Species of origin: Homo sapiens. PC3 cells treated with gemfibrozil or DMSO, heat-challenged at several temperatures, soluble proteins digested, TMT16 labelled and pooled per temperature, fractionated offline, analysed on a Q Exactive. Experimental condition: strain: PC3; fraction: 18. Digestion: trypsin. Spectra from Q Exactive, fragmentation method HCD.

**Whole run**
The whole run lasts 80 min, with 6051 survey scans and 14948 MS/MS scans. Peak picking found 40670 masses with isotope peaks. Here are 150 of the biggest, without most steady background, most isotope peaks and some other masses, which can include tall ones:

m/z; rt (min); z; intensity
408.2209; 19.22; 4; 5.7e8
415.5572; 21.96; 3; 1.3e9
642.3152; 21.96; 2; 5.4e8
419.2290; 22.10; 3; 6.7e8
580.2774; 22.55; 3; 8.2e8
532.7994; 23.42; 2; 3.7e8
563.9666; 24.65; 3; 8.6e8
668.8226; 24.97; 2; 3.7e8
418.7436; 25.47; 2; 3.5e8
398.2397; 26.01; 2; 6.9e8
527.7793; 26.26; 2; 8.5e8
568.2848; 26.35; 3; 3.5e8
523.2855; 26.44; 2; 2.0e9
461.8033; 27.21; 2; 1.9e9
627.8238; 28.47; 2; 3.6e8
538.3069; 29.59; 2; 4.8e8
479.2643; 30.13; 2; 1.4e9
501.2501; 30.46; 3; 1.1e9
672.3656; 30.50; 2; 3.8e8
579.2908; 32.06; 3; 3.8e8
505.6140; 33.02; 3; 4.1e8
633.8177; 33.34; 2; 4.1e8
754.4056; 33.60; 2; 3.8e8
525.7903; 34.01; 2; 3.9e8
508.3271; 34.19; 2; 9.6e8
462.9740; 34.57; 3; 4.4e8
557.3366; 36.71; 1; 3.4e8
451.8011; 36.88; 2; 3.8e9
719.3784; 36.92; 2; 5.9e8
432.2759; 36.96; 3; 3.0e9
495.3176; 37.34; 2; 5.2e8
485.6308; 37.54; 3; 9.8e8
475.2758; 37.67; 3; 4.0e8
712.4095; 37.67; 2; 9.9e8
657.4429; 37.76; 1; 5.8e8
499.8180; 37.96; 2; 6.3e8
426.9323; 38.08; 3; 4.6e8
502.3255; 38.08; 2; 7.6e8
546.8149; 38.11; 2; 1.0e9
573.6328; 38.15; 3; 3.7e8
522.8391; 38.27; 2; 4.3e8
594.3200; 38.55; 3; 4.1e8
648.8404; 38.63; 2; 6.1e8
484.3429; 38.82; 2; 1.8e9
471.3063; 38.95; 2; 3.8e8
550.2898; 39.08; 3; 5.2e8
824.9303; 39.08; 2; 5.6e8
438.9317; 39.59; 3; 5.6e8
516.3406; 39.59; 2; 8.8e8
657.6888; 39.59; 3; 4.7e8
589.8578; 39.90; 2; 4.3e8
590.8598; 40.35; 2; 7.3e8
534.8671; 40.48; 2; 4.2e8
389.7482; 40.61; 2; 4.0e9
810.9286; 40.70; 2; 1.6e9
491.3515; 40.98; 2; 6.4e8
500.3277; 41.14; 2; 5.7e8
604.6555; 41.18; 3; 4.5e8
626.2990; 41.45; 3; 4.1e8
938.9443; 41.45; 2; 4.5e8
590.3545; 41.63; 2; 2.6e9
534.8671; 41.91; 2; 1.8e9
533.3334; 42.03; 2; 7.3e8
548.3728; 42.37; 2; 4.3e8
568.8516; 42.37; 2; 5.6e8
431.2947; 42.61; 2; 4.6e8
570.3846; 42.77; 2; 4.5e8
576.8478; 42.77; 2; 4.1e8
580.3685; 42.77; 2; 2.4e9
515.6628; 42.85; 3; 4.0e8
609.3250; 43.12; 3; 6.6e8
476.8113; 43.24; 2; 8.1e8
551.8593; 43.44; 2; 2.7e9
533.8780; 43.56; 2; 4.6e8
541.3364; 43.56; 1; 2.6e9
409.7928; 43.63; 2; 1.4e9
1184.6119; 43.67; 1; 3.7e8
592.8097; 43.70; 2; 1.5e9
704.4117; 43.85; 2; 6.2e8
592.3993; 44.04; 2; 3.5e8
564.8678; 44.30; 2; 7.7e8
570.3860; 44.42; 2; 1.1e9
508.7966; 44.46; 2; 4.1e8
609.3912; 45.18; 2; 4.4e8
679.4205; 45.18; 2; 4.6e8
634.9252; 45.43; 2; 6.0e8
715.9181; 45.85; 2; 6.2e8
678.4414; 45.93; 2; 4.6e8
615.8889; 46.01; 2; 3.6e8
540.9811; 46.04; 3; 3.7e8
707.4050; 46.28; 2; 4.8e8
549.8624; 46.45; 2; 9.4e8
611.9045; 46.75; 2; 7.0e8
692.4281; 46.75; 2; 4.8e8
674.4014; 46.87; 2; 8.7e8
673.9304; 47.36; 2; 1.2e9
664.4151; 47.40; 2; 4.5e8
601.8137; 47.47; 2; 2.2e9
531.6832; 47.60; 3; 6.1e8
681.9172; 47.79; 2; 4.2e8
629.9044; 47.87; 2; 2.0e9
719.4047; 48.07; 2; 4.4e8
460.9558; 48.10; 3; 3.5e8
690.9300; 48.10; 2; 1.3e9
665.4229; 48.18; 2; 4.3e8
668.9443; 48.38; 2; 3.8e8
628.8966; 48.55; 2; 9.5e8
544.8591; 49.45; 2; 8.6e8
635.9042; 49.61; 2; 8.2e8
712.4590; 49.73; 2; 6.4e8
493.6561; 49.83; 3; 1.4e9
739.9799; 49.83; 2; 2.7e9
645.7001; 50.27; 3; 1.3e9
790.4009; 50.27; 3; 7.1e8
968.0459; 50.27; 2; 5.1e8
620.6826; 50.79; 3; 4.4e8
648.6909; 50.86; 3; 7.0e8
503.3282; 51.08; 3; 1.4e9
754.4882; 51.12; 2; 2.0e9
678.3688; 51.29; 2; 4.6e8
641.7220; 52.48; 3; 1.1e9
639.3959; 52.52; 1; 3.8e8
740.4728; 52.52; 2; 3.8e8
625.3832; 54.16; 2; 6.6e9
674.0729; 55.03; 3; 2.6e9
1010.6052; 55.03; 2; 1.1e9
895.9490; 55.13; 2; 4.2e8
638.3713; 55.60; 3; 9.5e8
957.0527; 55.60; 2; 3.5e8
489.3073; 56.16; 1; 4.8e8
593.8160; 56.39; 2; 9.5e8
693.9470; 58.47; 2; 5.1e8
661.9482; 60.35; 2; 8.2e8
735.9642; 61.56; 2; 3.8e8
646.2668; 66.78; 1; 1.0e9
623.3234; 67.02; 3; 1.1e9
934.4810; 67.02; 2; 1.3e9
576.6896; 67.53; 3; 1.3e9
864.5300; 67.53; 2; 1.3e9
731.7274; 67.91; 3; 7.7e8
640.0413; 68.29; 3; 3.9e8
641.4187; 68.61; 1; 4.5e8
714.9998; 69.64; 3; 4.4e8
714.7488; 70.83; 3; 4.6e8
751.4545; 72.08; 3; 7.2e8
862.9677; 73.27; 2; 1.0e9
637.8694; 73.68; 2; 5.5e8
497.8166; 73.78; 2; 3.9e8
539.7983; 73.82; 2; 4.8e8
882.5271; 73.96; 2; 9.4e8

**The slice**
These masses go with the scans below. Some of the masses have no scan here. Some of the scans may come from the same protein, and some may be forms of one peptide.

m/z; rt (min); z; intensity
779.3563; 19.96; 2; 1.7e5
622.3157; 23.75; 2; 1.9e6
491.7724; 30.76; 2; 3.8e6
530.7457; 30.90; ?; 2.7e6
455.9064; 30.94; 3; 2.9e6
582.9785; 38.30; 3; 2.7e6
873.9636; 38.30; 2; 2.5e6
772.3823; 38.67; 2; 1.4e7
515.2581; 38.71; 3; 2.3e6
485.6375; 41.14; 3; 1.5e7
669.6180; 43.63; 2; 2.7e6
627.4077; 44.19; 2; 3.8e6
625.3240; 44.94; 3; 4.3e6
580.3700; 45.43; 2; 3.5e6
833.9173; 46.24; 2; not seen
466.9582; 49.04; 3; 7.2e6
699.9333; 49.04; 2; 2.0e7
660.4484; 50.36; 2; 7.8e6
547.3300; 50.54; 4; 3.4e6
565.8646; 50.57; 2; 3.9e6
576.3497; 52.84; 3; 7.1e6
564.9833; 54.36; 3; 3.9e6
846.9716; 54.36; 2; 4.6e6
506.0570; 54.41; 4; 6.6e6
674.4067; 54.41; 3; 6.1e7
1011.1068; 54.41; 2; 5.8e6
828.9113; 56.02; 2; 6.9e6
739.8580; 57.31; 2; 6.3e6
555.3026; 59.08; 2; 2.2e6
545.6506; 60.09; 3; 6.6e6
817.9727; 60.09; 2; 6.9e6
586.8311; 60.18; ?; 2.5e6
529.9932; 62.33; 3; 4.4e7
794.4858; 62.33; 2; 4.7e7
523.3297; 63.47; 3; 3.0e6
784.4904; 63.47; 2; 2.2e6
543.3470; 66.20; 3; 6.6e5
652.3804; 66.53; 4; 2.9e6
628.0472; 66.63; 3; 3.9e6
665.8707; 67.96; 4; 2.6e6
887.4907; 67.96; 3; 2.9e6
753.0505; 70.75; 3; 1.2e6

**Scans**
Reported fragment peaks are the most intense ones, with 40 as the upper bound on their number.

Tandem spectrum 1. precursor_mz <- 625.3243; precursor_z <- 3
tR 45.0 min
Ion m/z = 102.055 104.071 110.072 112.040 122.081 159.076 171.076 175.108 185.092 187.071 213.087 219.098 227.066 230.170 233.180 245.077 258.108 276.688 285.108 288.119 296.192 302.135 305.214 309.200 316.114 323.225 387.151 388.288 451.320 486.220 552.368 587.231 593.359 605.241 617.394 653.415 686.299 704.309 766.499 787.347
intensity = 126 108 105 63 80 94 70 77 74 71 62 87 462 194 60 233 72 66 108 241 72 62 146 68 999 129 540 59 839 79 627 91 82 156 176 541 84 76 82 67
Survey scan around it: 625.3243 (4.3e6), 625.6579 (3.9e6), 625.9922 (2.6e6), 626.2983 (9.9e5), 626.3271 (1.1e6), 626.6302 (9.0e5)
Marked peaks: no ion series assigned
Proposed peptide: none found

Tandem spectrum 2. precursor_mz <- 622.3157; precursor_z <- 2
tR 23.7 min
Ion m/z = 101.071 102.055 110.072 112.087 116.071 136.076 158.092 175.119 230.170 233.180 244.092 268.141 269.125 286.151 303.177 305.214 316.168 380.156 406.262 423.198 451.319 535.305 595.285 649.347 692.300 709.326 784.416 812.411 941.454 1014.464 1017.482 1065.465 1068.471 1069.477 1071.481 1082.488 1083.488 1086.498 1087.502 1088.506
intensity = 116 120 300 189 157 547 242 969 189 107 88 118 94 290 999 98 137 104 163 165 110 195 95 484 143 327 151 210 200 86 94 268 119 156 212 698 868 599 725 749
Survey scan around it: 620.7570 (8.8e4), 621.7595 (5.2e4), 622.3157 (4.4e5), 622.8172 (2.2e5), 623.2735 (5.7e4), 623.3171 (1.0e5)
Marked peaks: 101.071: immonium Q | 102.055: immonium E | 112.087: immonium R-17 | 136.076: immonium Y | 158.092: y1-17 | 175.119: y1 | 244.092: EN internal | 286.151: y2-17 | 303.177: y2 | 305.214: tag ion | 406.262: b1 | 535.305: b2 | 595.285: y4 | 649.347: b3 | 692.300: y5-17 | 709.326: y5 | 784.416: a4 | 812.411: b4 | 941.454: b5
Proposed peptide: [+304.2071]-TENYEQR
Match confidence: 0.99
Other candidates: nothing close
From: TRAF family member-associated NF-kappa-B activator (TANK, Q92844)

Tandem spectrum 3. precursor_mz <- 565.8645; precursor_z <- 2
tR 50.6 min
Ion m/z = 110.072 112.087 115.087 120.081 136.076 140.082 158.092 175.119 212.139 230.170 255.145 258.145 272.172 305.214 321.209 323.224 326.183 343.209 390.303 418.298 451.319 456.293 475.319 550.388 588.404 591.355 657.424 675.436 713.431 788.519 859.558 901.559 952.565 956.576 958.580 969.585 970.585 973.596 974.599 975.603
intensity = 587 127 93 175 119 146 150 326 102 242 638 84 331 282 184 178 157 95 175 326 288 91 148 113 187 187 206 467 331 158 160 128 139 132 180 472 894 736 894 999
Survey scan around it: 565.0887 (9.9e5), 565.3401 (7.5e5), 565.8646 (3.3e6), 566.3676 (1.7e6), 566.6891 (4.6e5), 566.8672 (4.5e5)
Marked peaks: 112.087: immonium R-17 | 158.092: y1-17 | 175.119: y1 | 255.145: y2-17 | 258.145: GLS internal | 272.172: y2 | 305.214: tag ion | 326.183: y3-17 | 343.209: y3 | 390.303: a1 | 418.298: b1 | 456.293: y4 | 475.319: b2 | 588.404: b3 | 657.424: b4-18 | 675.436: b4 | 713.431: y7 | 788.519: b5 | 859.558: b6
Proposed peptide: [+304.2071]-IGLSLAPR
Match confidence: 0.99
Other candidates: nothing close
From: F-box only protein 42 (FBXO42, Q6P3S6)

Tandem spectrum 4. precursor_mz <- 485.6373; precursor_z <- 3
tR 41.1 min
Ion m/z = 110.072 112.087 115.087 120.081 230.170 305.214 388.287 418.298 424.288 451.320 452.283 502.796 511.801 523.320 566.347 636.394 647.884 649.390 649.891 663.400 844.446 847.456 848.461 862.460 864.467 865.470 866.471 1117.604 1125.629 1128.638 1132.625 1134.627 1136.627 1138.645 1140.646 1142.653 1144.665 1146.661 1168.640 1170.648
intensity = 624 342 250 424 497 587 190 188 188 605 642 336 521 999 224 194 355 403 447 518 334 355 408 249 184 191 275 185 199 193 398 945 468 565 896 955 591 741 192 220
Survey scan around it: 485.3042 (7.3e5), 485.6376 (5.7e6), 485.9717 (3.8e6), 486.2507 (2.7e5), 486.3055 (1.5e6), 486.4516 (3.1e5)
Marked peaks: 112.087: immonium R-17 | 120.081: immonium F | 305.214: tag ion | 424.288: a1 | 451.320: y1 | 452.283: b1 | 502.796: b6^2 | 523.320: b2 | 566.347: y2 | 663.400: y3
Proposed peptide: [+304.2071]-FAIRPDK[+304.2071]
Match confidence: 0.99
Other candidates: nothing close
From: NADH-cytochrome b5 reductase 3 (CYB5R3, P00387)

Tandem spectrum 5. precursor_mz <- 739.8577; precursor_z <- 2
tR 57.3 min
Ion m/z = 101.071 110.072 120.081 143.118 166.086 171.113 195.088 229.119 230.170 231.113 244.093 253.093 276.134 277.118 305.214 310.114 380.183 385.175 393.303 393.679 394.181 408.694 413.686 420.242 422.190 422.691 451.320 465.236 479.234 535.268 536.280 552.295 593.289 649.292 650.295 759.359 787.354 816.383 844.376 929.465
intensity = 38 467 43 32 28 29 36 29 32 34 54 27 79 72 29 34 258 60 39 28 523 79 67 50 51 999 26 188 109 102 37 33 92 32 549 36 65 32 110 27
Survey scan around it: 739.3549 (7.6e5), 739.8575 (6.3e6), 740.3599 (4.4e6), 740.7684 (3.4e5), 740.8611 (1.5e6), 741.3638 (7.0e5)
Marked peaks: 101.071: immonium Q | 110.072: immonium H | 120.081: immonium F | 143.118: GI-28 internal | 166.086: y1 | 171.113: GI internal | 195.088: HG internal | 229.119: LD internal | 244.093: DQ internal | 253.093: DH internal | 276.134: y2-18 | 277.118: y2-17 | 305.214: tag ion | 310.114: DHG internal | 413.686: b5-18^2 | 420.242: b1 | 422.691: b5^2 | 479.234: b6^2 | 535.268: b2 | 593.289: b8^2 | 650.295: b3 | 759.359: a4 | 787.354: b4 | 816.383: a5 | 844.376: b5
Proposed peptide: [+304.2071]-DDDHGILDQF
Match confidence: 0.99
Other candidates: nothing close
From: PALM2-AKAP2 fusion protein (PALM2AKAP2, Q9Y2D5)

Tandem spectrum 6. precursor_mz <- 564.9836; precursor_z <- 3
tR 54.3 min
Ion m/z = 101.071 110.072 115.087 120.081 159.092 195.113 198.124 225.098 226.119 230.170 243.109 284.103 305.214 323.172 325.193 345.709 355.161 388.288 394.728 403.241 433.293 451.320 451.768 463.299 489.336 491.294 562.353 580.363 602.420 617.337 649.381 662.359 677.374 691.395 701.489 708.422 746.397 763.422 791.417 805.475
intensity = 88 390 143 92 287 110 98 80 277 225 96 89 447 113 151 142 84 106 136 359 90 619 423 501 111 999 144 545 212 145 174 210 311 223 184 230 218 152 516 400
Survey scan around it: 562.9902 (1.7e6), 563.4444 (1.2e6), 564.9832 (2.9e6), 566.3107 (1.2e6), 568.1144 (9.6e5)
Marked peaks: 101.071: immonium Q | 159.092: immonium W | 195.113: PP internal | 198.124: PQ-28 internal | 226.119: PQ internal | 305.214: tag ion | 323.172: PPQ internal | 345.709: y3-18^2 | 355.161: PQE internal | 394.728: y4-17^2 | 403.241: y4^2 | 451.320: y1 | 451.768: y5^2 | 463.299: a1 | 491.294: b1 | 562.353: y2-18 | 580.363: y2 | 649.381: a2 | 677.374: b2 | 691.395: y3-17 | 708.422: y3 | 763.422: a3 | 791.417: b3 | 805.475: y4
Proposed peptide: [+304.2071]-WWNPPQEK[+304.2071]
Match confidence: 0.99
Other candidates: nothing close
From: PALM2-AKAP2 fusion protein (PALM2AKAP2, Q9Y2D5)

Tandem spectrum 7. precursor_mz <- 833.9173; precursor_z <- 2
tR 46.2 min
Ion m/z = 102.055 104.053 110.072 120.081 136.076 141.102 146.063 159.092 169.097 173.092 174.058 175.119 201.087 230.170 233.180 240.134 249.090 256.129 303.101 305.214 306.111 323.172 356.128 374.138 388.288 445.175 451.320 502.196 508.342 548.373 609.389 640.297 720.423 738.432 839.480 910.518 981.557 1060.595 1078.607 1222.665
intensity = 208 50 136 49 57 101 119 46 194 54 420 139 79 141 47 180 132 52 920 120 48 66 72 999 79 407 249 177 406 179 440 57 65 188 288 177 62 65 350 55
Marked peaks: 102.055: immonium E | 104.053: immonium M | 141.102: PA-28 internal | 146.063: a1 | 169.097: PA internal | 173.092: AT internal | 174.058: b1 | 201.087: EA internal | 240.134: PAA internal | 256.129: SPA internal | 303.101: b2 | 305.214: tag ion | 356.128: b3-18 | 374.138: b3 | 445.175: b4 | 451.320: y1 | 502.196: b5 | 508.342: y2 | 609.389: y3 | 720.423: y4-18 | 738.432: y4 | 839.480: y5 | 910.518: y6 | 981.557: y7 | 1060.595: y8-18 | 1078.607: y8 | 1222.665: y10
Proposed peptide: [+42.0106]-MEAAGSPAATETGK[+304.2071]
Match confidence: 0.99
Other candidates: nothing close
From: Partner of Y14 and mago (PYM1, Q9BRP8)

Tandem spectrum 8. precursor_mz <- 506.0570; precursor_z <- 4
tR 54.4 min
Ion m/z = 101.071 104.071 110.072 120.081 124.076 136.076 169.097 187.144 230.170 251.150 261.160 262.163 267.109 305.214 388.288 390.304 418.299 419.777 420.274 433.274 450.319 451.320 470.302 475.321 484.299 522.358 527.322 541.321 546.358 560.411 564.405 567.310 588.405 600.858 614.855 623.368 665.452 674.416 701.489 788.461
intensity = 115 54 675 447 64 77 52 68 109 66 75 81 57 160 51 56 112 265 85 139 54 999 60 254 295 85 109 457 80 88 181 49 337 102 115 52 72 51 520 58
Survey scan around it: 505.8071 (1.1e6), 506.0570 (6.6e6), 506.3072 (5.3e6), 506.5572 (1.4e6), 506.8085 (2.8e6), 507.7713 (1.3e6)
Marked peaks: 101.071: immonium Q | 110.072: immonium H | 120.081: immonium F | 251.150: LH internal | 267.109: HE internal | 305.214: tag ion | 390.304: a1 | 418.299: b1 | 419.777: b5^2 | 451.320: y1 | 475.321: b2 | 484.299: b6^2 | 541.321: b7^2 | 560.411: a3 | 564.405: y2 | 588.405: b3 | 614.855: b8^2 | 665.452: y3 | 701.489: b4
Proposed peptide: [+304.2071]-IGILHENFQTLK[+304.2071]
Match confidence: 0.99
Other candidates: nothing close
From: Cytoplasmic dynein 1 light intermediate chain 1 (DYNC1LI1, Q9Y6G9)

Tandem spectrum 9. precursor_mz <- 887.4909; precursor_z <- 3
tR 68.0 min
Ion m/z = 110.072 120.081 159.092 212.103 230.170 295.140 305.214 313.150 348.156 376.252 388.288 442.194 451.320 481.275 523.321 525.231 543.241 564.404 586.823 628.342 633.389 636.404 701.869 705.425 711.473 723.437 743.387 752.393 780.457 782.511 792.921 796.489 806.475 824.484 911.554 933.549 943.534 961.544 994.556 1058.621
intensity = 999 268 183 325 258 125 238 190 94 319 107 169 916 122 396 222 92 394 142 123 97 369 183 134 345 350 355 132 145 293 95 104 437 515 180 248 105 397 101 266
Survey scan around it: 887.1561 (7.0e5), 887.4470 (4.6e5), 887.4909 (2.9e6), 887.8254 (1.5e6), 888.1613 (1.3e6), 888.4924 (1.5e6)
Marked peaks: 110.072: immonium H | 120.081: immonium F | 212.103: PN internal | 295.140: PNT-18 internal | 305.214: tag ion | 313.150: PNT internal | 348.156: FEA internal | 376.252: b1 | 442.194: PNTE internal | 451.320: y1 | 481.275: b6^2 | 523.321: b2 | 543.241: PNTET internal | 564.404: y2 | 586.823: b8^2 | 628.342: b9-18^2 | 636.404: b3 | 701.869: b10^2 | 705.425: b4-18 | 711.473: y3 | 723.437: b4 | 743.387: b11-18^2 | 752.393: b11^2 | 782.511: y4 | 792.921: b12-18^2 | 796.489: a5 | 806.475: b5-18 | 824.484: b5 | 911.554: y5 | 933.549: a6 | 943.534: b6-18 | 961.544: b6 | 1058.621: y6
Proposed peptide: [+304.2071]-AFLSTHPNTETVFEAFLK[+304.2071]
Match confidence: 0.99
Other candidates: nothing close
From: EKC/KEOPS complex subunit TP53RK (TP53RK, Q96S44)

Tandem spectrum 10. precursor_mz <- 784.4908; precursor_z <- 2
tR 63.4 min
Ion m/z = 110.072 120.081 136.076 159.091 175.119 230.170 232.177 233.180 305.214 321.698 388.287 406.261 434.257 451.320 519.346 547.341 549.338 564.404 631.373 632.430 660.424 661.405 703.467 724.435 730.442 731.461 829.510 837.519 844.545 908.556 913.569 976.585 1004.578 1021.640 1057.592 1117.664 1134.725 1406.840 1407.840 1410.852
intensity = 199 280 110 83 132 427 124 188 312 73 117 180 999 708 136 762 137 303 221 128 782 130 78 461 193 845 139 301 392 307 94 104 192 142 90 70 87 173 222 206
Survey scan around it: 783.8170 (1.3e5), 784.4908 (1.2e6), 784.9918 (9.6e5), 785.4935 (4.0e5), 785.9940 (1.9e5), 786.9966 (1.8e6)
Marked peaks: 305.214: tag ion | 406.261: a1 | 434.257: b1 | 451.320: y1 | 519.346: a2 | 547.341: b2 | 564.404: y2 | 632.430: a3 | 660.424: b3 | 703.467: a4 | 724.435: y3 | 731.461: b4 | 837.519: y4 | 844.545: b5 | 908.556: y5 | 976.585: a6 | 1004.578: b6 | 1021.640: y6 | 1117.664: b7 | 1134.725: y7
Proposed peptide: [+304.2071]-ELLALC[+57.0215]LK[+304.2071]
Match confidence: 0.99
Other candidates: nothing close
From: 60S ribosomal export protein NMD3 (NMD3, Q96D46)

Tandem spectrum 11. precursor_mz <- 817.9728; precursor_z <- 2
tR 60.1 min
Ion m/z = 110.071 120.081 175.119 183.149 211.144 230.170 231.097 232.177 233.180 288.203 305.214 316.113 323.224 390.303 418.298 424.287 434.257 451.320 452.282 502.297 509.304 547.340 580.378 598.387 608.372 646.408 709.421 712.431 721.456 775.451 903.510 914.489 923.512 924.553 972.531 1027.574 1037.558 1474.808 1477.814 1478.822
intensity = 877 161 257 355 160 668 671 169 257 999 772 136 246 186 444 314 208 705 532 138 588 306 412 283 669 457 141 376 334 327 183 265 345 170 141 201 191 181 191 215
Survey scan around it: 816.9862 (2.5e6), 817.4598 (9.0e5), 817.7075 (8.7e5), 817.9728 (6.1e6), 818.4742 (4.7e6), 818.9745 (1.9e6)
Marked peaks: 120.081: immonium F | 305.214: tag ion | 424.287: a1 | 451.320: y1 | 452.282: b1 | 509.304: b2 | 580.378: a3 | 598.387: y2 | 608.372: b3 | 712.431: y3 | 721.456: b4 | 914.489: y5 | 923.512: b6 | 1027.574: y6 | 1037.558: b7
Proposed peptide: [+304.2071]-FGVLSDNFK[+304.2071]
Match confidence: 0.99
Other candidates: nothing close
From: Amidophosphoribosyltransferase (PPAT, Q06203)

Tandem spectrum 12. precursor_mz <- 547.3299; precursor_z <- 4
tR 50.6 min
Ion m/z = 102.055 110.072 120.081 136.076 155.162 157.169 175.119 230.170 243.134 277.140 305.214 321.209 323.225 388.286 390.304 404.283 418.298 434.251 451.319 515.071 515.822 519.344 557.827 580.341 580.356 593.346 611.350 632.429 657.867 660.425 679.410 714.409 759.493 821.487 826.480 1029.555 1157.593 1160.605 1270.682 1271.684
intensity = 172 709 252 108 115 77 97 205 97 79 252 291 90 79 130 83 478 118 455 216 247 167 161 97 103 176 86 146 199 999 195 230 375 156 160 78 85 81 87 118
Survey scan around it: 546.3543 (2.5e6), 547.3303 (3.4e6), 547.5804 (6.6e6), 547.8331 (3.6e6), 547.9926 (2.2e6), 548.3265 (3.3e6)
Marked peaks: 102.055: immonium E | 110.072: immonium H | 243.134: EL internal | 305.214: tag ion | 390.304: a1 | 418.298: b1 | 451.319: y1 | 519.344: a2 | 557.827: y6^2 | 593.346: y7^2 | 611.350: y2 | 632.429: a3 | 657.867: y8^2 | 660.425: b3 | 714.409: y9^2 | 759.493: b4 | 821.487: y4
Proposed peptide: [+304.2071]-LELVLEAHRPIC[+57.0215]K[+304.2071]
Match confidence: 0.99
Other candidates: nothing close
From: Fos-related antigen 1 (FOSL1, P15407)

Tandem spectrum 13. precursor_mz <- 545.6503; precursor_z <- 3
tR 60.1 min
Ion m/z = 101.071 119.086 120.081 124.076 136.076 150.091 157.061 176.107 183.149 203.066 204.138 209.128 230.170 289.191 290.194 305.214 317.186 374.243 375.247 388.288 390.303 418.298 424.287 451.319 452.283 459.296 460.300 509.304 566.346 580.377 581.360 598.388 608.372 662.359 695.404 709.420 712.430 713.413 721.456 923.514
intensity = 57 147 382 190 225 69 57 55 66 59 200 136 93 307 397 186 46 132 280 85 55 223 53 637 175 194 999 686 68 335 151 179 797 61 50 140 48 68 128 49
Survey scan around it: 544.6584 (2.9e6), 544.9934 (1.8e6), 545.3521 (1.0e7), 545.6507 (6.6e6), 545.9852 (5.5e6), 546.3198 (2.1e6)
The same neutral mass as scan 11, in a different charge state and at about the same time. The peaks in common include scan 11's b1, b2, b3, b4, b6, y1, y2 and y3.
Marked peaks: 120.081: immonium F | 203.066: SD internal | 305.214: tag ion | 424.287: a1 | 451.319: y1 | 452.283: b1 | 509.304: b2 | 580.377: a3 | 581.360: y2-17 | 598.388: y2 | 608.372: b3 | 695.404: y3-17 | 712.430: y3 | 721.456: b4 | 923.514: b6
Proposed peptide: [+304.2071]-FGVLSDNFK[+304.2071]
Match confidence: 0.99
Other candidates: nothing close
From: Amidophosphoribosyltransferase (PPAT, Q06203)

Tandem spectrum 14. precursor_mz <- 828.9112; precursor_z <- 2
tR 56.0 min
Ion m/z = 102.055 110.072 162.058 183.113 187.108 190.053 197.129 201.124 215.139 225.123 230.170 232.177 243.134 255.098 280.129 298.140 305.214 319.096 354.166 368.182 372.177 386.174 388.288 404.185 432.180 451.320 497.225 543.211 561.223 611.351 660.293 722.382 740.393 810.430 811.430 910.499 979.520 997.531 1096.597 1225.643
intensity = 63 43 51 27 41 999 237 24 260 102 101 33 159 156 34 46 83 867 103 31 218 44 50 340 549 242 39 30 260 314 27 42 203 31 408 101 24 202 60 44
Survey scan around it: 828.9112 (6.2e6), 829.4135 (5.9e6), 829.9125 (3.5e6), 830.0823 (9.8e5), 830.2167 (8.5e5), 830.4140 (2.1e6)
Marked peaks: 102.055: immonium E | 162.058: a1 | 187.108: VS internal | 190.053: b1 | 215.139: EI-28 internal | 225.123: EI-18 internal | 243.134: EI internal | 255.098: b2-64 | 305.214: tag ion | 319.096: b2 | 354.166: EIE-18 internal | 368.182: b3-64 | 372.177: EIE internal | 404.185: a3 | 432.180: b3 | 451.320: y1 | 497.225: b4-64 | 543.211: b4-18 | 561.223: b4 | 611.351: y2 | 660.293: b5 | 722.382: y3-18 | 740.393: y3 | 811.430: y4 | 910.499: y5 | 979.520: y6-18 | 997.531: y6 | 1096.597: y7 | 1225.643: y8
Proposed peptide: [+42.0106]-M[+15.9949]EIEVSVAEC[+57.0215]K[+304.2071]
Match confidence: 0.99
Other candidates: nothing close
From: PALM2-AKAP2 fusion protein (PALM2AKAP2, Q9Y2D5)

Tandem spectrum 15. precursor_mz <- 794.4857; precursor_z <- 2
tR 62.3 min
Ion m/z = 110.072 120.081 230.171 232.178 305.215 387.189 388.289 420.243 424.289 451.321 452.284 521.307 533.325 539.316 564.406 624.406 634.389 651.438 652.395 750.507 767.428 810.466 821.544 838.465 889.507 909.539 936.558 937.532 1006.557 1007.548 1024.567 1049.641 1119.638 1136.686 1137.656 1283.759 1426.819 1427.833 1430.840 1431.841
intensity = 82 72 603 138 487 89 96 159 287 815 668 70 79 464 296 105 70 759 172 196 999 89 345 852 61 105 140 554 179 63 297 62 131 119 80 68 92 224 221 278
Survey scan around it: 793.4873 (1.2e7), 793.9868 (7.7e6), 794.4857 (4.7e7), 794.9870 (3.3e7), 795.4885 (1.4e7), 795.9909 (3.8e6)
Marked peaks: 120.081: immonium F | 305.215: tag ion | 387.189: SLDA internal | 424.289: a1 | 451.321: y1 | 452.284: b1 | 521.307: b2-18 | 539.316: b2 | 564.406: y2 | 624.406: a3 | 634.389: b3-18 | 651.438: y3 | 652.395: b3 | 750.507: y4 | 767.428: b4 | 810.466: a5 | 821.544: y5 | 838.465: b5 | 909.539: a6 | 937.532: b6 | 1006.557: b7-18 | 1024.567: b7 | 1119.638: b8-18 | 1136.686: y8 | 1137.656: b8
Proposed peptide: [+304.2071]-FSLDAVSLK[+304.2071]
Match confidence: 0.99
Other candidates: nothing close
From: Cytoplasmic dynein 1 light intermediate chain 1 (DYNC1LI1, Q9Y6G9)

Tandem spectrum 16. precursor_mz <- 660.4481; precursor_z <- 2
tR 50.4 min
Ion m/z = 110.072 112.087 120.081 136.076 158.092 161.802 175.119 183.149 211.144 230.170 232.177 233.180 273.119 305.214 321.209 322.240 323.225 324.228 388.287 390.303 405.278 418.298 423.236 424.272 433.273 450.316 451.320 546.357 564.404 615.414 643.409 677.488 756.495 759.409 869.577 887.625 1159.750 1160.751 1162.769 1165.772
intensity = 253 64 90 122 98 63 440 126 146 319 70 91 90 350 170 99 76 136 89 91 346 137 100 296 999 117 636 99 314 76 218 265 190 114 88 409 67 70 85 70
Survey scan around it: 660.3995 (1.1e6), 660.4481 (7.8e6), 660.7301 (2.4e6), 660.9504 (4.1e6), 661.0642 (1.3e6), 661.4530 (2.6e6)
Marked peaks: 183.149: IP-28 internal | 211.144: IP internal | 305.214: tag ion | 324.228: IPI internal | 405.278: a2 | 433.273: b2 | 451.320: y1 | 546.357: b3 | 564.404: y2 | 615.414: a4 | 643.409: b4 | 677.488: y3 | 756.495: b5 | 869.577: b6 | 887.625: y5
Proposed peptide: [+304.2071]-AGIPIIK[+304.2071]
Match confidence: 0.65
Other candidates: nothing close
From: Son of sevenless homolog 1 (SOS1, Q07889), if the peptide is right

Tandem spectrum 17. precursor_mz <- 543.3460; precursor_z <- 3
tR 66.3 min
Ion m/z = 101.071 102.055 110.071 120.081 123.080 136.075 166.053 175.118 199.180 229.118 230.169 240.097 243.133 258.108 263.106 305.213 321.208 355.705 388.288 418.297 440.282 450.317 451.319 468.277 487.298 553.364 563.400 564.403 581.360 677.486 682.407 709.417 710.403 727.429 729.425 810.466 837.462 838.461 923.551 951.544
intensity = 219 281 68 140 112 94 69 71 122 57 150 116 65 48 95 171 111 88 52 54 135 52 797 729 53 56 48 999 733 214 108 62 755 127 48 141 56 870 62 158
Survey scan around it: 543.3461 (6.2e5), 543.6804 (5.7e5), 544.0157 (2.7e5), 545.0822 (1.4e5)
Marked peaks: 101.071: immonium Q | 102.055: immonium E | 136.075: immonium Y | 240.097: EQ-18 internal | 243.133: LE internal | 258.108: EQ internal | 305.213: tag ion | 440.282: a1 | 451.319: y1 | 468.277: b1 | 553.364: a2 | 564.403: y2 | 581.360: b2 | 677.486: y3 | 682.407: a3 | 710.403: b3 | 810.466: a4 | 838.461: b4 | 923.551: a5 | 951.544: b5
Proposed peptide: [+304.2071]-YLEQLILK[+304.2071]
Match confidence: 0.99
Other candidates: nothing close
From: 60S ribosomal export protein NMD3 (NMD3, Q96D46)

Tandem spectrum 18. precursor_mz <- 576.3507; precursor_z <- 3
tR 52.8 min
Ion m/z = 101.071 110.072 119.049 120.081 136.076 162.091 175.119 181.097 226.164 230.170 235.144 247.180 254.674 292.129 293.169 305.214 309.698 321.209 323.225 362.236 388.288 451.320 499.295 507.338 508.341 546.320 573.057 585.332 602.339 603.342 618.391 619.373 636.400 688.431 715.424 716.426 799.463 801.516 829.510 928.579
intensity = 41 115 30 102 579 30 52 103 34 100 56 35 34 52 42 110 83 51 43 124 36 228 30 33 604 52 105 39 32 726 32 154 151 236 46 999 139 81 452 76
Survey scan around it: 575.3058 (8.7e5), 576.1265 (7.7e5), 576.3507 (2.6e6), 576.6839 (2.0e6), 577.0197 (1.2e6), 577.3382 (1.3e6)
Marked peaks: 101.071: immonium Q | 136.076: immonium Y | 226.164: y1^2 | 254.674: y2^2 | 292.129: YQ internal | 305.214: tag ion | 362.236: b1 | 451.320: y1 | 508.341: y2 | 546.320: b3 | 585.332: b4-18 | 603.342: b4 | 618.391: y3-18 | 619.373: y3-17 | 636.400: y3 | 688.431: a5 | 716.426: b5 | 799.463: y4 | 801.516: a6 | 829.510: b6 | 928.579: b7
Proposed peptide: [+304.2071]-GPSGLLVYQGK[+304.2071]
Match confidence: 0.99
Other candidates: nothing close
From: NADH-cytochrome b5 reductase 3 (CYB5R3, P00387)

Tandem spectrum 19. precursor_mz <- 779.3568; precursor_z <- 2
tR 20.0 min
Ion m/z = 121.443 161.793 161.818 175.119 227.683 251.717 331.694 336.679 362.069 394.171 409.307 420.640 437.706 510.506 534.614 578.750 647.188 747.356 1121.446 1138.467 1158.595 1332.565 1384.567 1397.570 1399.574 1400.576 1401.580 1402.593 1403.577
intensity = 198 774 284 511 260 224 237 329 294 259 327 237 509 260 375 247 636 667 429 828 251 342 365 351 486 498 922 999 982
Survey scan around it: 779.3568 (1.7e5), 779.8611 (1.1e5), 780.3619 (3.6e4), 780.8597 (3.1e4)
Marked peaks: no ion series assigned
Proposed peptide: unknown

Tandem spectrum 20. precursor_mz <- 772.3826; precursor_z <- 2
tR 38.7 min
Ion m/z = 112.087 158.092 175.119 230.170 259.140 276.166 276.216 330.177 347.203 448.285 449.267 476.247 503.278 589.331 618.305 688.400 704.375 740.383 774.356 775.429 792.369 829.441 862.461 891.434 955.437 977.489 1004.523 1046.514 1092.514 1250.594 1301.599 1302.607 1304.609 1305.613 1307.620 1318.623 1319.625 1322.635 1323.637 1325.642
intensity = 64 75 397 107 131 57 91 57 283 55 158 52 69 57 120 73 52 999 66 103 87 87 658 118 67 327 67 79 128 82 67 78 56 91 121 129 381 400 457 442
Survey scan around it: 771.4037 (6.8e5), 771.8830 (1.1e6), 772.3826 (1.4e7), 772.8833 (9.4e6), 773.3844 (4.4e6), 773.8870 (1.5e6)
Marked peaks: 112.087: immonium R-17 | 158.092: y1-17 | 175.119: y1 | 259.140: y2-17 | 276.166: y2 | 330.177: y3-17 | 347.203: y3 | 476.247: y4 | 503.278: b2-64 | 589.331: y5 | 618.305: b3-64 | 688.400: y6 | 740.383: p-64^2 | 775.429: y7 | 792.369: b5-64 | 862.461: y8 | 891.434: b6-64 | 955.437: b6 | 977.489: y9 | 1004.523: b7-64 | 1092.514: y10 | 1250.594: b9-18
Proposed peptide: [+304.2071]-M[+15.9949]DDSSVLEATR
Match confidence: 0.99
Other candidates: nothing close
From: a variant or close relative of PALM2-AKAP2 fusion protein (PALM2AKAP2, Q9Y2D5)

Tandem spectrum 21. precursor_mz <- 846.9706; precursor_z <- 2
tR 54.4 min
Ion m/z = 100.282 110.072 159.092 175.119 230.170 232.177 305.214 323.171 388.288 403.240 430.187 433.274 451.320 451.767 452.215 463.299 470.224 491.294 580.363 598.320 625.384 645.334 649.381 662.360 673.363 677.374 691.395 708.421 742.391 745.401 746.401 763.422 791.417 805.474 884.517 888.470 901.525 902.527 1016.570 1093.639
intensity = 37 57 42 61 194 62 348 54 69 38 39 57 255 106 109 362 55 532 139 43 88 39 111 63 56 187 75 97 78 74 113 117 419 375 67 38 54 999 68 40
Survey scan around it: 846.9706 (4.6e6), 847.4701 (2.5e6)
The same neutral mass as scan 6, at another charge and at about the same time. The peaks in common include that scan's b2, b3, y1, y2, y3, y4, y4^2 and y5^2.
Marked peaks: 159.092: immonium W | 305.214: tag ion | 323.171: PPQ internal | 403.240: y4^2 | 451.320: y1 | 451.767: y5^2 | 452.215: PPQE internal | 463.299: a1 | 491.294: b1 | 580.363: y2 | 649.381: a2 | 677.374: b2 | 691.395: y3-17 | 708.421: y3 | 763.422: a3 | 791.417: b3 | 805.474: y4 | 884.517: y5-18 | 888.470: b4 | 902.527: y5 | 1016.570: y6
Proposed peptide: [+304.2071]-WWNPPQEK[+304.2071]
Match confidence: 0.99
Other candidates: nothing close
From: PALM2-AKAP2 fusion protein (PALM2AKAP2, Q9Y2D5)

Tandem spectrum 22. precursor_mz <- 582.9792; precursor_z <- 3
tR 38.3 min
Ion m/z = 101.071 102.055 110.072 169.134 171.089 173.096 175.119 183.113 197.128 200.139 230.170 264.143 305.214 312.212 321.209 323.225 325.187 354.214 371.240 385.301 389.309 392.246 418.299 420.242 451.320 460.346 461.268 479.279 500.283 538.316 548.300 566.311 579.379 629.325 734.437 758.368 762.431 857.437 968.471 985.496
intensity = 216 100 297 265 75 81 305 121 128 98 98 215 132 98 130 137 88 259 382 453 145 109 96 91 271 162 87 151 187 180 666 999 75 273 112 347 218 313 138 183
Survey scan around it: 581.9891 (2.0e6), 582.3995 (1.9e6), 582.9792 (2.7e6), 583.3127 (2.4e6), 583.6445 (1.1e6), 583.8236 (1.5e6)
Marked peaks: 101.071: immonium Q | 102.055: immonium E | 169.134: PV-28 internal | 175.119: y1 | 197.128: PV internal | 305.214: tag ion | 325.187: PVQ internal | 354.214: y3-17 | 371.240: y3 | 392.246: b1 | 461.268: b2-18 | 479.279: b2 | 500.283: y4 | 538.316: a3 | 548.300: b3-18 | 566.311: b3 | 629.325: y5 | 734.437: a5 | 758.368: y6 | 762.431: b5 | 857.437: y7 | 968.471: y8-17 | 985.496: y8
Proposed peptide: [+304.2071]-SSSPVQVEEEPVR
Match confidence: 0.99
Other candidates: nothing close
From: Phosphatase and actin regulator 4 (PHACTR4, Q8IZ21)

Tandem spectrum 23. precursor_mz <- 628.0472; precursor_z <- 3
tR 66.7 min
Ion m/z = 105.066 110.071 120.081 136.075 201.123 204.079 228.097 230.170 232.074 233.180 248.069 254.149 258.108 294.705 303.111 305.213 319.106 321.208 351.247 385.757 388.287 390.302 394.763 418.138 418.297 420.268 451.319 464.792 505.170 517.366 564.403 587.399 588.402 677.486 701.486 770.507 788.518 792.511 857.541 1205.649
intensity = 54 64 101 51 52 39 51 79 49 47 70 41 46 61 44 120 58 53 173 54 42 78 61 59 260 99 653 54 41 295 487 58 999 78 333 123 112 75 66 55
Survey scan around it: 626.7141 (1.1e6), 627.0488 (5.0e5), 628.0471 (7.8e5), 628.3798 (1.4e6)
Marked peaks: 201.123: IS internal | 204.079: C[+57.0215]A-28 internal | 232.074: C[+57.0215]A internal | 248.069: SC[+57.0215] internal | 258.108: AAD internal | 303.111: C[+57.0215]AA internal | 305.213: tag ion | 319.106: SC[+57.0215]A internal | 390.302: a1 | 418.138: C[+57.0215]AAD internal | 418.297: b1 | 451.319: y1 | 517.366: b2 | 564.403: y2 | 588.402: b3 | 677.486: y3 | 701.486: b4 | 770.507: b5-18 | 788.518: b5 | 792.511: y4 | 1205.649: b9
Proposed peptide: [+304.2071]-IVAISC[+57.0215]AADILK[+304.2071]
Match confidence: 0.99
Other candidates: nothing close
From: Proteasome adapter and scaffold protein ECM29 (ECPAS, Q5VYK3)

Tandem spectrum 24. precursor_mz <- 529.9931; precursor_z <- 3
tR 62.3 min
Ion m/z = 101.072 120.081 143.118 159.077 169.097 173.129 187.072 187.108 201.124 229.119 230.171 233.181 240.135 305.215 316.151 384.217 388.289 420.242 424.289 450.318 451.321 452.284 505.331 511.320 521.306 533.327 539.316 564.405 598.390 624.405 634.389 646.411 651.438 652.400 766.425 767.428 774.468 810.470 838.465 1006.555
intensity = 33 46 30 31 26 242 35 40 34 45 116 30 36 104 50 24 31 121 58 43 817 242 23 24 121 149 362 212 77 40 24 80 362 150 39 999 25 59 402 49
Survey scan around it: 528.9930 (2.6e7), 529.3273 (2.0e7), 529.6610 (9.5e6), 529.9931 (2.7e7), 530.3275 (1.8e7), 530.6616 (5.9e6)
The same neutral mass as scan 15, in a different charge state and at about the same time. Recurring here: scan 15's b1, b2, b3, b4, b5, y1, y2 and y3.
Marked peaks: 120.081: immonium F | 159.077: DA-28 internal | 169.097: VS-18 internal | 173.129: SL-28 internal | 187.072: DA internal | 187.108: VS internal | 201.124: SL internal | 229.119: LD internal | 305.215: tag ion | 316.151: SLD internal | 424.289: a1 | 451.321: y1 | 452.284: b1 | 511.320: a2 | 521.306: b2-18 | 539.316: b2 | 564.405: y2 | 624.405: a3 | 634.389: b3-18 | 651.438: y3 | 652.400: b3 | 767.428: b4 | 810.470: a5 | 838.465: b5 | 1006.555: b7-18
Proposed peptide: [+304.2071]-FSLDAVSLK[+304.2071]
Match confidence: 0.99
Other candidates: nothing close
From: Cytoplasmic dynein 1 light intermediate chain 1 (DYNC1LI1, Q9Y6G9)

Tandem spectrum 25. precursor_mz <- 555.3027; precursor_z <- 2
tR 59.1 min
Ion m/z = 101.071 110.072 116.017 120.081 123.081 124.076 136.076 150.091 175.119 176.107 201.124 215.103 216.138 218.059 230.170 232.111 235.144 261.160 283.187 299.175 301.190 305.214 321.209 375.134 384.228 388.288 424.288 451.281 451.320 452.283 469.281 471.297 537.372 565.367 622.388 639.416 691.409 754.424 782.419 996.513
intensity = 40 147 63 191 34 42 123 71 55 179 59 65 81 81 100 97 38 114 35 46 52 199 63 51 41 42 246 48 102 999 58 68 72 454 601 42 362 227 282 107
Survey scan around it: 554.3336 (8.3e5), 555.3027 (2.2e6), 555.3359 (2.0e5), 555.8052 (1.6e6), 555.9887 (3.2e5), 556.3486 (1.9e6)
Marked peaks: no ion series assigned
Proposed peptide: unknown

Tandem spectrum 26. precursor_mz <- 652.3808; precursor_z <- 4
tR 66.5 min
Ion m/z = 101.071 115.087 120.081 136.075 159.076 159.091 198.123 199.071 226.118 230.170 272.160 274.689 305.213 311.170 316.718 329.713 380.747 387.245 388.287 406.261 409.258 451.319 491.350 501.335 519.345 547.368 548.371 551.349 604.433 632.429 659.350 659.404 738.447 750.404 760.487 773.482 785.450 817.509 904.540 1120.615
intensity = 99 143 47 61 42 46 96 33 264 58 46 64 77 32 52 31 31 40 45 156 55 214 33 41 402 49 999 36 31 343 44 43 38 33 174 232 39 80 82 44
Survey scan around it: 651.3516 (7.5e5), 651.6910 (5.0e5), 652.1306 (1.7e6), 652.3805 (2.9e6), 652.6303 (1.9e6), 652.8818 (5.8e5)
Marked peaks: 101.071: immonium Q | 159.076: GT internal | 198.123: PQ-28 internal | 226.118: PQ internal | 272.160: TGL internal | 274.689: y2^2 | 305.213: tag ion | 387.245: y4^2 | 406.261: b1 | 451.319: y1 | 491.350: a2 | 501.335: b2-18 | 519.345: b2 | 548.371: y2 | 604.433: a3 | 632.429: b3 | 659.404: y3-17 | 760.487: b4 | 773.482: y4 | 817.509: b5 | 904.540: b6 | 1120.615: b8
Proposed peptide: [+304.2071]-TILQGSSEGTGLSALLPQPK[+304.2071] as its M+1 isotope
Match confidence: 0.99
Other candidates: nothing close
From: Proline-rich protein PRCC (PRCC, Q92733)

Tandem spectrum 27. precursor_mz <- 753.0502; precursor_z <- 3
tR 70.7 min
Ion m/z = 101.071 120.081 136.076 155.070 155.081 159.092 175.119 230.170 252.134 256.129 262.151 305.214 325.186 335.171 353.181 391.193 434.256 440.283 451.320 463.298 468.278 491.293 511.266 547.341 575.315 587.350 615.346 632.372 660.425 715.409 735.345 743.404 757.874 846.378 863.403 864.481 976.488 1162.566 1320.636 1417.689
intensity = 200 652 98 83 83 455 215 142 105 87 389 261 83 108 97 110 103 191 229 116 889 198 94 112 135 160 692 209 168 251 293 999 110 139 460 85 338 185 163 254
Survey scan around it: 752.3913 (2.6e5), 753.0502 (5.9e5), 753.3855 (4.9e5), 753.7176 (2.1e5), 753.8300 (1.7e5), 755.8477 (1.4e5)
Marked peaks: 101.071: immonium Q | 120.081: immonium F | 136.076: immonium Y | 155.081: PG internal | 159.092: immonium W | 175.119: y1 | 252.134: PPG internal | 256.129: PGT internal | 262.151: y2 | 305.214: tag ion | 353.181: PPGT internal | 391.193: y3 | 440.283: a1 | 468.278: b1 | 575.315: y5 | 587.350: a2 | 615.346: b2 | 715.409: a3 | 735.345: y6 | 743.404: b3 | 757.874: y13^2 | 846.378: y7-17 | 863.403: y7 | 976.488: y8 | 1162.566: y9 | 1320.636: y11 | 1417.689: y12
Proposed peptide: [+304.2071]-YFQPPGTWIQC[+57.0215]ALESR
Match confidence: 0.99
Other candidates: nothing close
From: 60S ribosomal export protein NMD3 (NMD3, Q96D46)

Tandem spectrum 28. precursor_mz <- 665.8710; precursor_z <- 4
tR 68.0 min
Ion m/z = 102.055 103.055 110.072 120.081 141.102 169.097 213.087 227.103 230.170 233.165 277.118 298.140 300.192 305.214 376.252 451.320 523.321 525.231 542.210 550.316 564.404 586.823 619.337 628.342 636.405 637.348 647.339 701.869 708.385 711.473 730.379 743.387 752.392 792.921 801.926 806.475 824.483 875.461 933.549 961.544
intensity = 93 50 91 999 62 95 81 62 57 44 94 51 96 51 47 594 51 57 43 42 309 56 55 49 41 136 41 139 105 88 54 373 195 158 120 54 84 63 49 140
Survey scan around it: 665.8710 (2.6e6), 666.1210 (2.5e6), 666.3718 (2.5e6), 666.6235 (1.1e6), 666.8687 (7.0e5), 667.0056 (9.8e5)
Same neutral mass as scan 9, in a different charge state and at about the same time. Shared peaks include scan 9's b5, b6, b8^2, b10^2, b11^2, y1, y2 and y3.
Marked peaks: 102.055: immonium E | 110.072: immonium H | 120.081: immonium F | 277.118: FE internal | 305.214: tag ion | 376.252: b1 | 451.320: y1 | 523.321: b2 | 564.404: y2 | 586.823: b8^2 | 628.342: b9-18^2 | 636.405: b3 | 637.348: b9^2 | 701.869: b10^2 | 711.473: y3 | 743.387: b11-18^2 | 752.392: b11^2 | 792.921: b12-18^2 | 801.926: b12^2 | 806.475: b5-18 | 824.483: b5 | 875.461: b13^2 | 933.549: a6 | 961.544: b6
Proposed peptide: [+304.2071]-AFLSTHPNTETVFEAFLK[+304.2071]
Match confidence: 0.99
Other candidates: nothing close
From: EKC/KEOPS complex subunit TP53RK (TP53RK, Q96S44)

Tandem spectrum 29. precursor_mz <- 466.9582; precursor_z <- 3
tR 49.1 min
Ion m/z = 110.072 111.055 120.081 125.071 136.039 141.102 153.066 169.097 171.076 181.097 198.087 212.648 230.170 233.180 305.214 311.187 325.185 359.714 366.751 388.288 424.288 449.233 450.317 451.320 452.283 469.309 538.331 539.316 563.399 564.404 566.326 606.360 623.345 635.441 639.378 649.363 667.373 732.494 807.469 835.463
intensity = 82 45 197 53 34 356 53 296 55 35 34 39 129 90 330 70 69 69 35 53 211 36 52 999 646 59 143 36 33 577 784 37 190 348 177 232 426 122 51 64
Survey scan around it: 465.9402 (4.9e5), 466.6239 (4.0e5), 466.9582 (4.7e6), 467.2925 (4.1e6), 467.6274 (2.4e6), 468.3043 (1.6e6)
Marked peaks: 120.081: immonium F | 141.102: PA-28 internal | 169.097: PA internal | 305.214: tag ion | 366.751: y4^2 | 424.288: a1 | 451.320: y1 | 452.283: b1 | 538.331: a2 | 564.404: y2 | 566.326: b2 | 635.441: y3 | 639.378: a3 | 649.363: b3-18 | 667.373: b3 | 732.494: y4 | 807.469: a5 | 835.463: b5
Proposed peptide: [+304.2071]-FNTPALK[+304.2071]
Match confidence: 0.99
Other candidates: nothing close
From: Tyrosine--tRNA ligase, cytoplasmic (YARS1, P54577)

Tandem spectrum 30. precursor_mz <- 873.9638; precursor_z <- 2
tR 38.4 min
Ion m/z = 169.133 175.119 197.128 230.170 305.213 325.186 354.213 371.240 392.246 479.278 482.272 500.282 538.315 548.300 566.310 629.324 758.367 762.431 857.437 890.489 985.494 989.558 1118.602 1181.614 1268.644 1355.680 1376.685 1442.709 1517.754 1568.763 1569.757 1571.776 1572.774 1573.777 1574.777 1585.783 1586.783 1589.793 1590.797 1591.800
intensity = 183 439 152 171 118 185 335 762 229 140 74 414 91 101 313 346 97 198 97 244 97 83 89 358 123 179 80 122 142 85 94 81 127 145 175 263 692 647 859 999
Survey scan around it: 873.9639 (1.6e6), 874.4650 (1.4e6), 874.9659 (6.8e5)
Same neutral mass as scan 22, in a different charge state and at about the same time. Recurring here: that scan's b5, y1, y3, y4, y5, y6, y7 and y8.
Marked peaks: 169.133: PV-28 internal | 175.119: y1 | 197.128: PV internal | 305.213: tag ion | 325.186: PVQ internal | 354.213: y3-17 | 371.240: y3 | 392.246: b1 | 479.278: b2 | 482.272: y4-18 | 500.282: y4 | 538.315: a3 | 548.300: b3-18 | 566.310: b3 | 629.324: y5 | 758.367: y6 | 762.431: b5 | 857.437: y7 | 890.489: b6 | 985.494: y8 | 989.558: b7 | 1118.602: b8 | 1181.614: y10 | 1268.644: y11 | 1355.680: y12 | 1376.685: b10
Proposed peptide: [+304.2071]-SSSPVQVEEEPVR
Match confidence: 0.99
Other candidates: nothing close
From: Phosphatase and actin regulator 4 (PHACTR4, Q8IZ21)

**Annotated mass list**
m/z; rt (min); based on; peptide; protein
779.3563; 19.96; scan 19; unassigned; -
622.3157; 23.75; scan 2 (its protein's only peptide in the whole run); [+304.2071]-TENYEQR; TANK (rests on one peptide)
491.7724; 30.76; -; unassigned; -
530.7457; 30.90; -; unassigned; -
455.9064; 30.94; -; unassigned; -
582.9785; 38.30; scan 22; [+304.2071]-SSSPVQVEEEPVR; PHACTR4
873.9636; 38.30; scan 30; [+304.2071]-SSSPVQVEEEPVR; PHACTR4
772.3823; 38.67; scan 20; [+304.2071]-M[+15.9949]DDSSVLEATR; a variant or close relative of PALM2AKAP2
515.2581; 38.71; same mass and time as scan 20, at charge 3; [+304.2071]-M[+15.9949]DDSSVLEATR; a variant or close relative of PALM2AKAP2
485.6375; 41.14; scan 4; [+304.2071]-FAIRPDK[+304.2071]; CYB5R3
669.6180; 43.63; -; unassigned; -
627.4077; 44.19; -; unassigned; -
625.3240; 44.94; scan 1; unassigned; -
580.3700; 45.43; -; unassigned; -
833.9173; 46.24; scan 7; [+42.0106]-MEAAGSPAATETGK[+304.2071]; PYM1
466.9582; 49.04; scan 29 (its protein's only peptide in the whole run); [+304.2071]-FNTPALK[+304.2071]; YARS1 (rests on one peptide)
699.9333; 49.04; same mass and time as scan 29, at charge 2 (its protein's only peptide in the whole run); [+304.2071]-FNTPALK[+304.2071]; YARS1 (rests on one peptide)
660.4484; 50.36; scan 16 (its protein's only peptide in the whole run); [+304.2071]-AGIPIIK[+304.2071] (uncertain); SOS1, if the peptide is right (rests on one peptide)
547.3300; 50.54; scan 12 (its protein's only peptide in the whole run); [+304.2071]-LELVLEAHRPIC[+57.0215]K[+304.2071]; FOSL1 (rests on one peptide)
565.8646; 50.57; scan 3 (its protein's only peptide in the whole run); [+304.2071]-IGLSLAPR; FBXO42 (rests on one peptide)
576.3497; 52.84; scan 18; [+304.2071]-GPSGLLVYQGK[+304.2071]; CYB5R3
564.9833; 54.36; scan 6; [+304.2071]-WWNPPQEK[+304.2071]; PALM2AKAP2
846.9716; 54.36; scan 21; [+304.2071]-WWNPPQEK[+304.2071]; PALM2AKAP2
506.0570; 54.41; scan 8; [+304.2071]-IGILHENFQTLK[+304.2071]; DYNC1LI1
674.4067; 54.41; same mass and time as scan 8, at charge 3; [+304.2071]-IGILHENFQTLK[+304.2071]; DYNC1LI1
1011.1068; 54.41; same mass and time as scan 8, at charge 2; [+304.2071]-IGILHENFQTLK[+304.2071]; DYNC1LI1
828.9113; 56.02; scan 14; [+42.0106]-M[+15.9949]EIEVSVAEC[+57.0215]K[+304.2071]; PALM2AKAP2
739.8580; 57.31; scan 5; [+304.2071]-DDDHGILDQF; PALM2AKAP2
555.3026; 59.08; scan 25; unassigned; -
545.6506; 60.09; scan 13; [+304.2071]-FGVLSDNFK[+304.2071]; PPAT
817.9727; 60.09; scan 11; [+304.2071]-FGVLSDNFK[+304.2071]; PPAT
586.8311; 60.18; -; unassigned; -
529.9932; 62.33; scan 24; [+304.2071]-FSLDAVSLK[+304.2071]; DYNC1LI1
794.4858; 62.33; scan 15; [+304.2071]-FSLDAVSLK[+304.2071]; DYNC1LI1
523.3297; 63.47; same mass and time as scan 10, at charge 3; [+304.2071]-ELLALC[+57.0215]LK[+304.2071]; NMD3
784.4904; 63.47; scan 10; [+304.2071]-ELLALC[+57.0215]LK[+304.2071]; NMD3
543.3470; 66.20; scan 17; [+304.2071]-YLEQLILK[+304.2071]; NMD3
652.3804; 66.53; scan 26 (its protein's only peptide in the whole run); [+304.2071]-TILQGSSEGTGLSALLPQPK[+304.2071] as its M+1 isotope; PRCC (rests on one peptide)
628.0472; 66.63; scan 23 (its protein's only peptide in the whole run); [+304.2071]-IVAISC[+57.0215]AADILK[+304.2071]; ECPAS (rests on one peptide)
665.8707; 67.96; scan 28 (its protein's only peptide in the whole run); [+304.2071]-AFLSTHPNTETVFEAFLK[+304.2071]; TP53RK (rests on one peptide)
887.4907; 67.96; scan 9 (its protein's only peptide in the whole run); [+304.2071]-AFLSTHPNTETVFEAFLK[+304.2071]; TP53RK (rests on one peptide)
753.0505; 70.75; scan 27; [+304.2071]-YFQPPGTWIQC[+57.0215]ALESR; NMD3

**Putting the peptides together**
- Scans 4 and 18: 2 peptides of NADH-cytochrome b5 reductase 3 (CYB5R3, P00387). These scans cover residues 144-154 and 157-163 of its 301 residues.
- Scans 5, 6, 14, 20 and 21: 4 peptides of PALM2-AKAP2 fusion protein (PALM2AKAP2, Q9Y2D5) or of its close relatives.
- Scans 8, 15 and 24: 2 peptides of Cytoplasmic dynein 1 light intermediate chain 1 (DYNC1LI1, Q9Y6G9). These scans cover residues 134-142 and 333-344 of its 523 residues.
- Scans 10, 17 and 27: 3 peptides of 60S ribosomal export protein NMD3 (NMD3, Q96D46). These scans cover residues 61-84 and 171-178 of its 503 residues.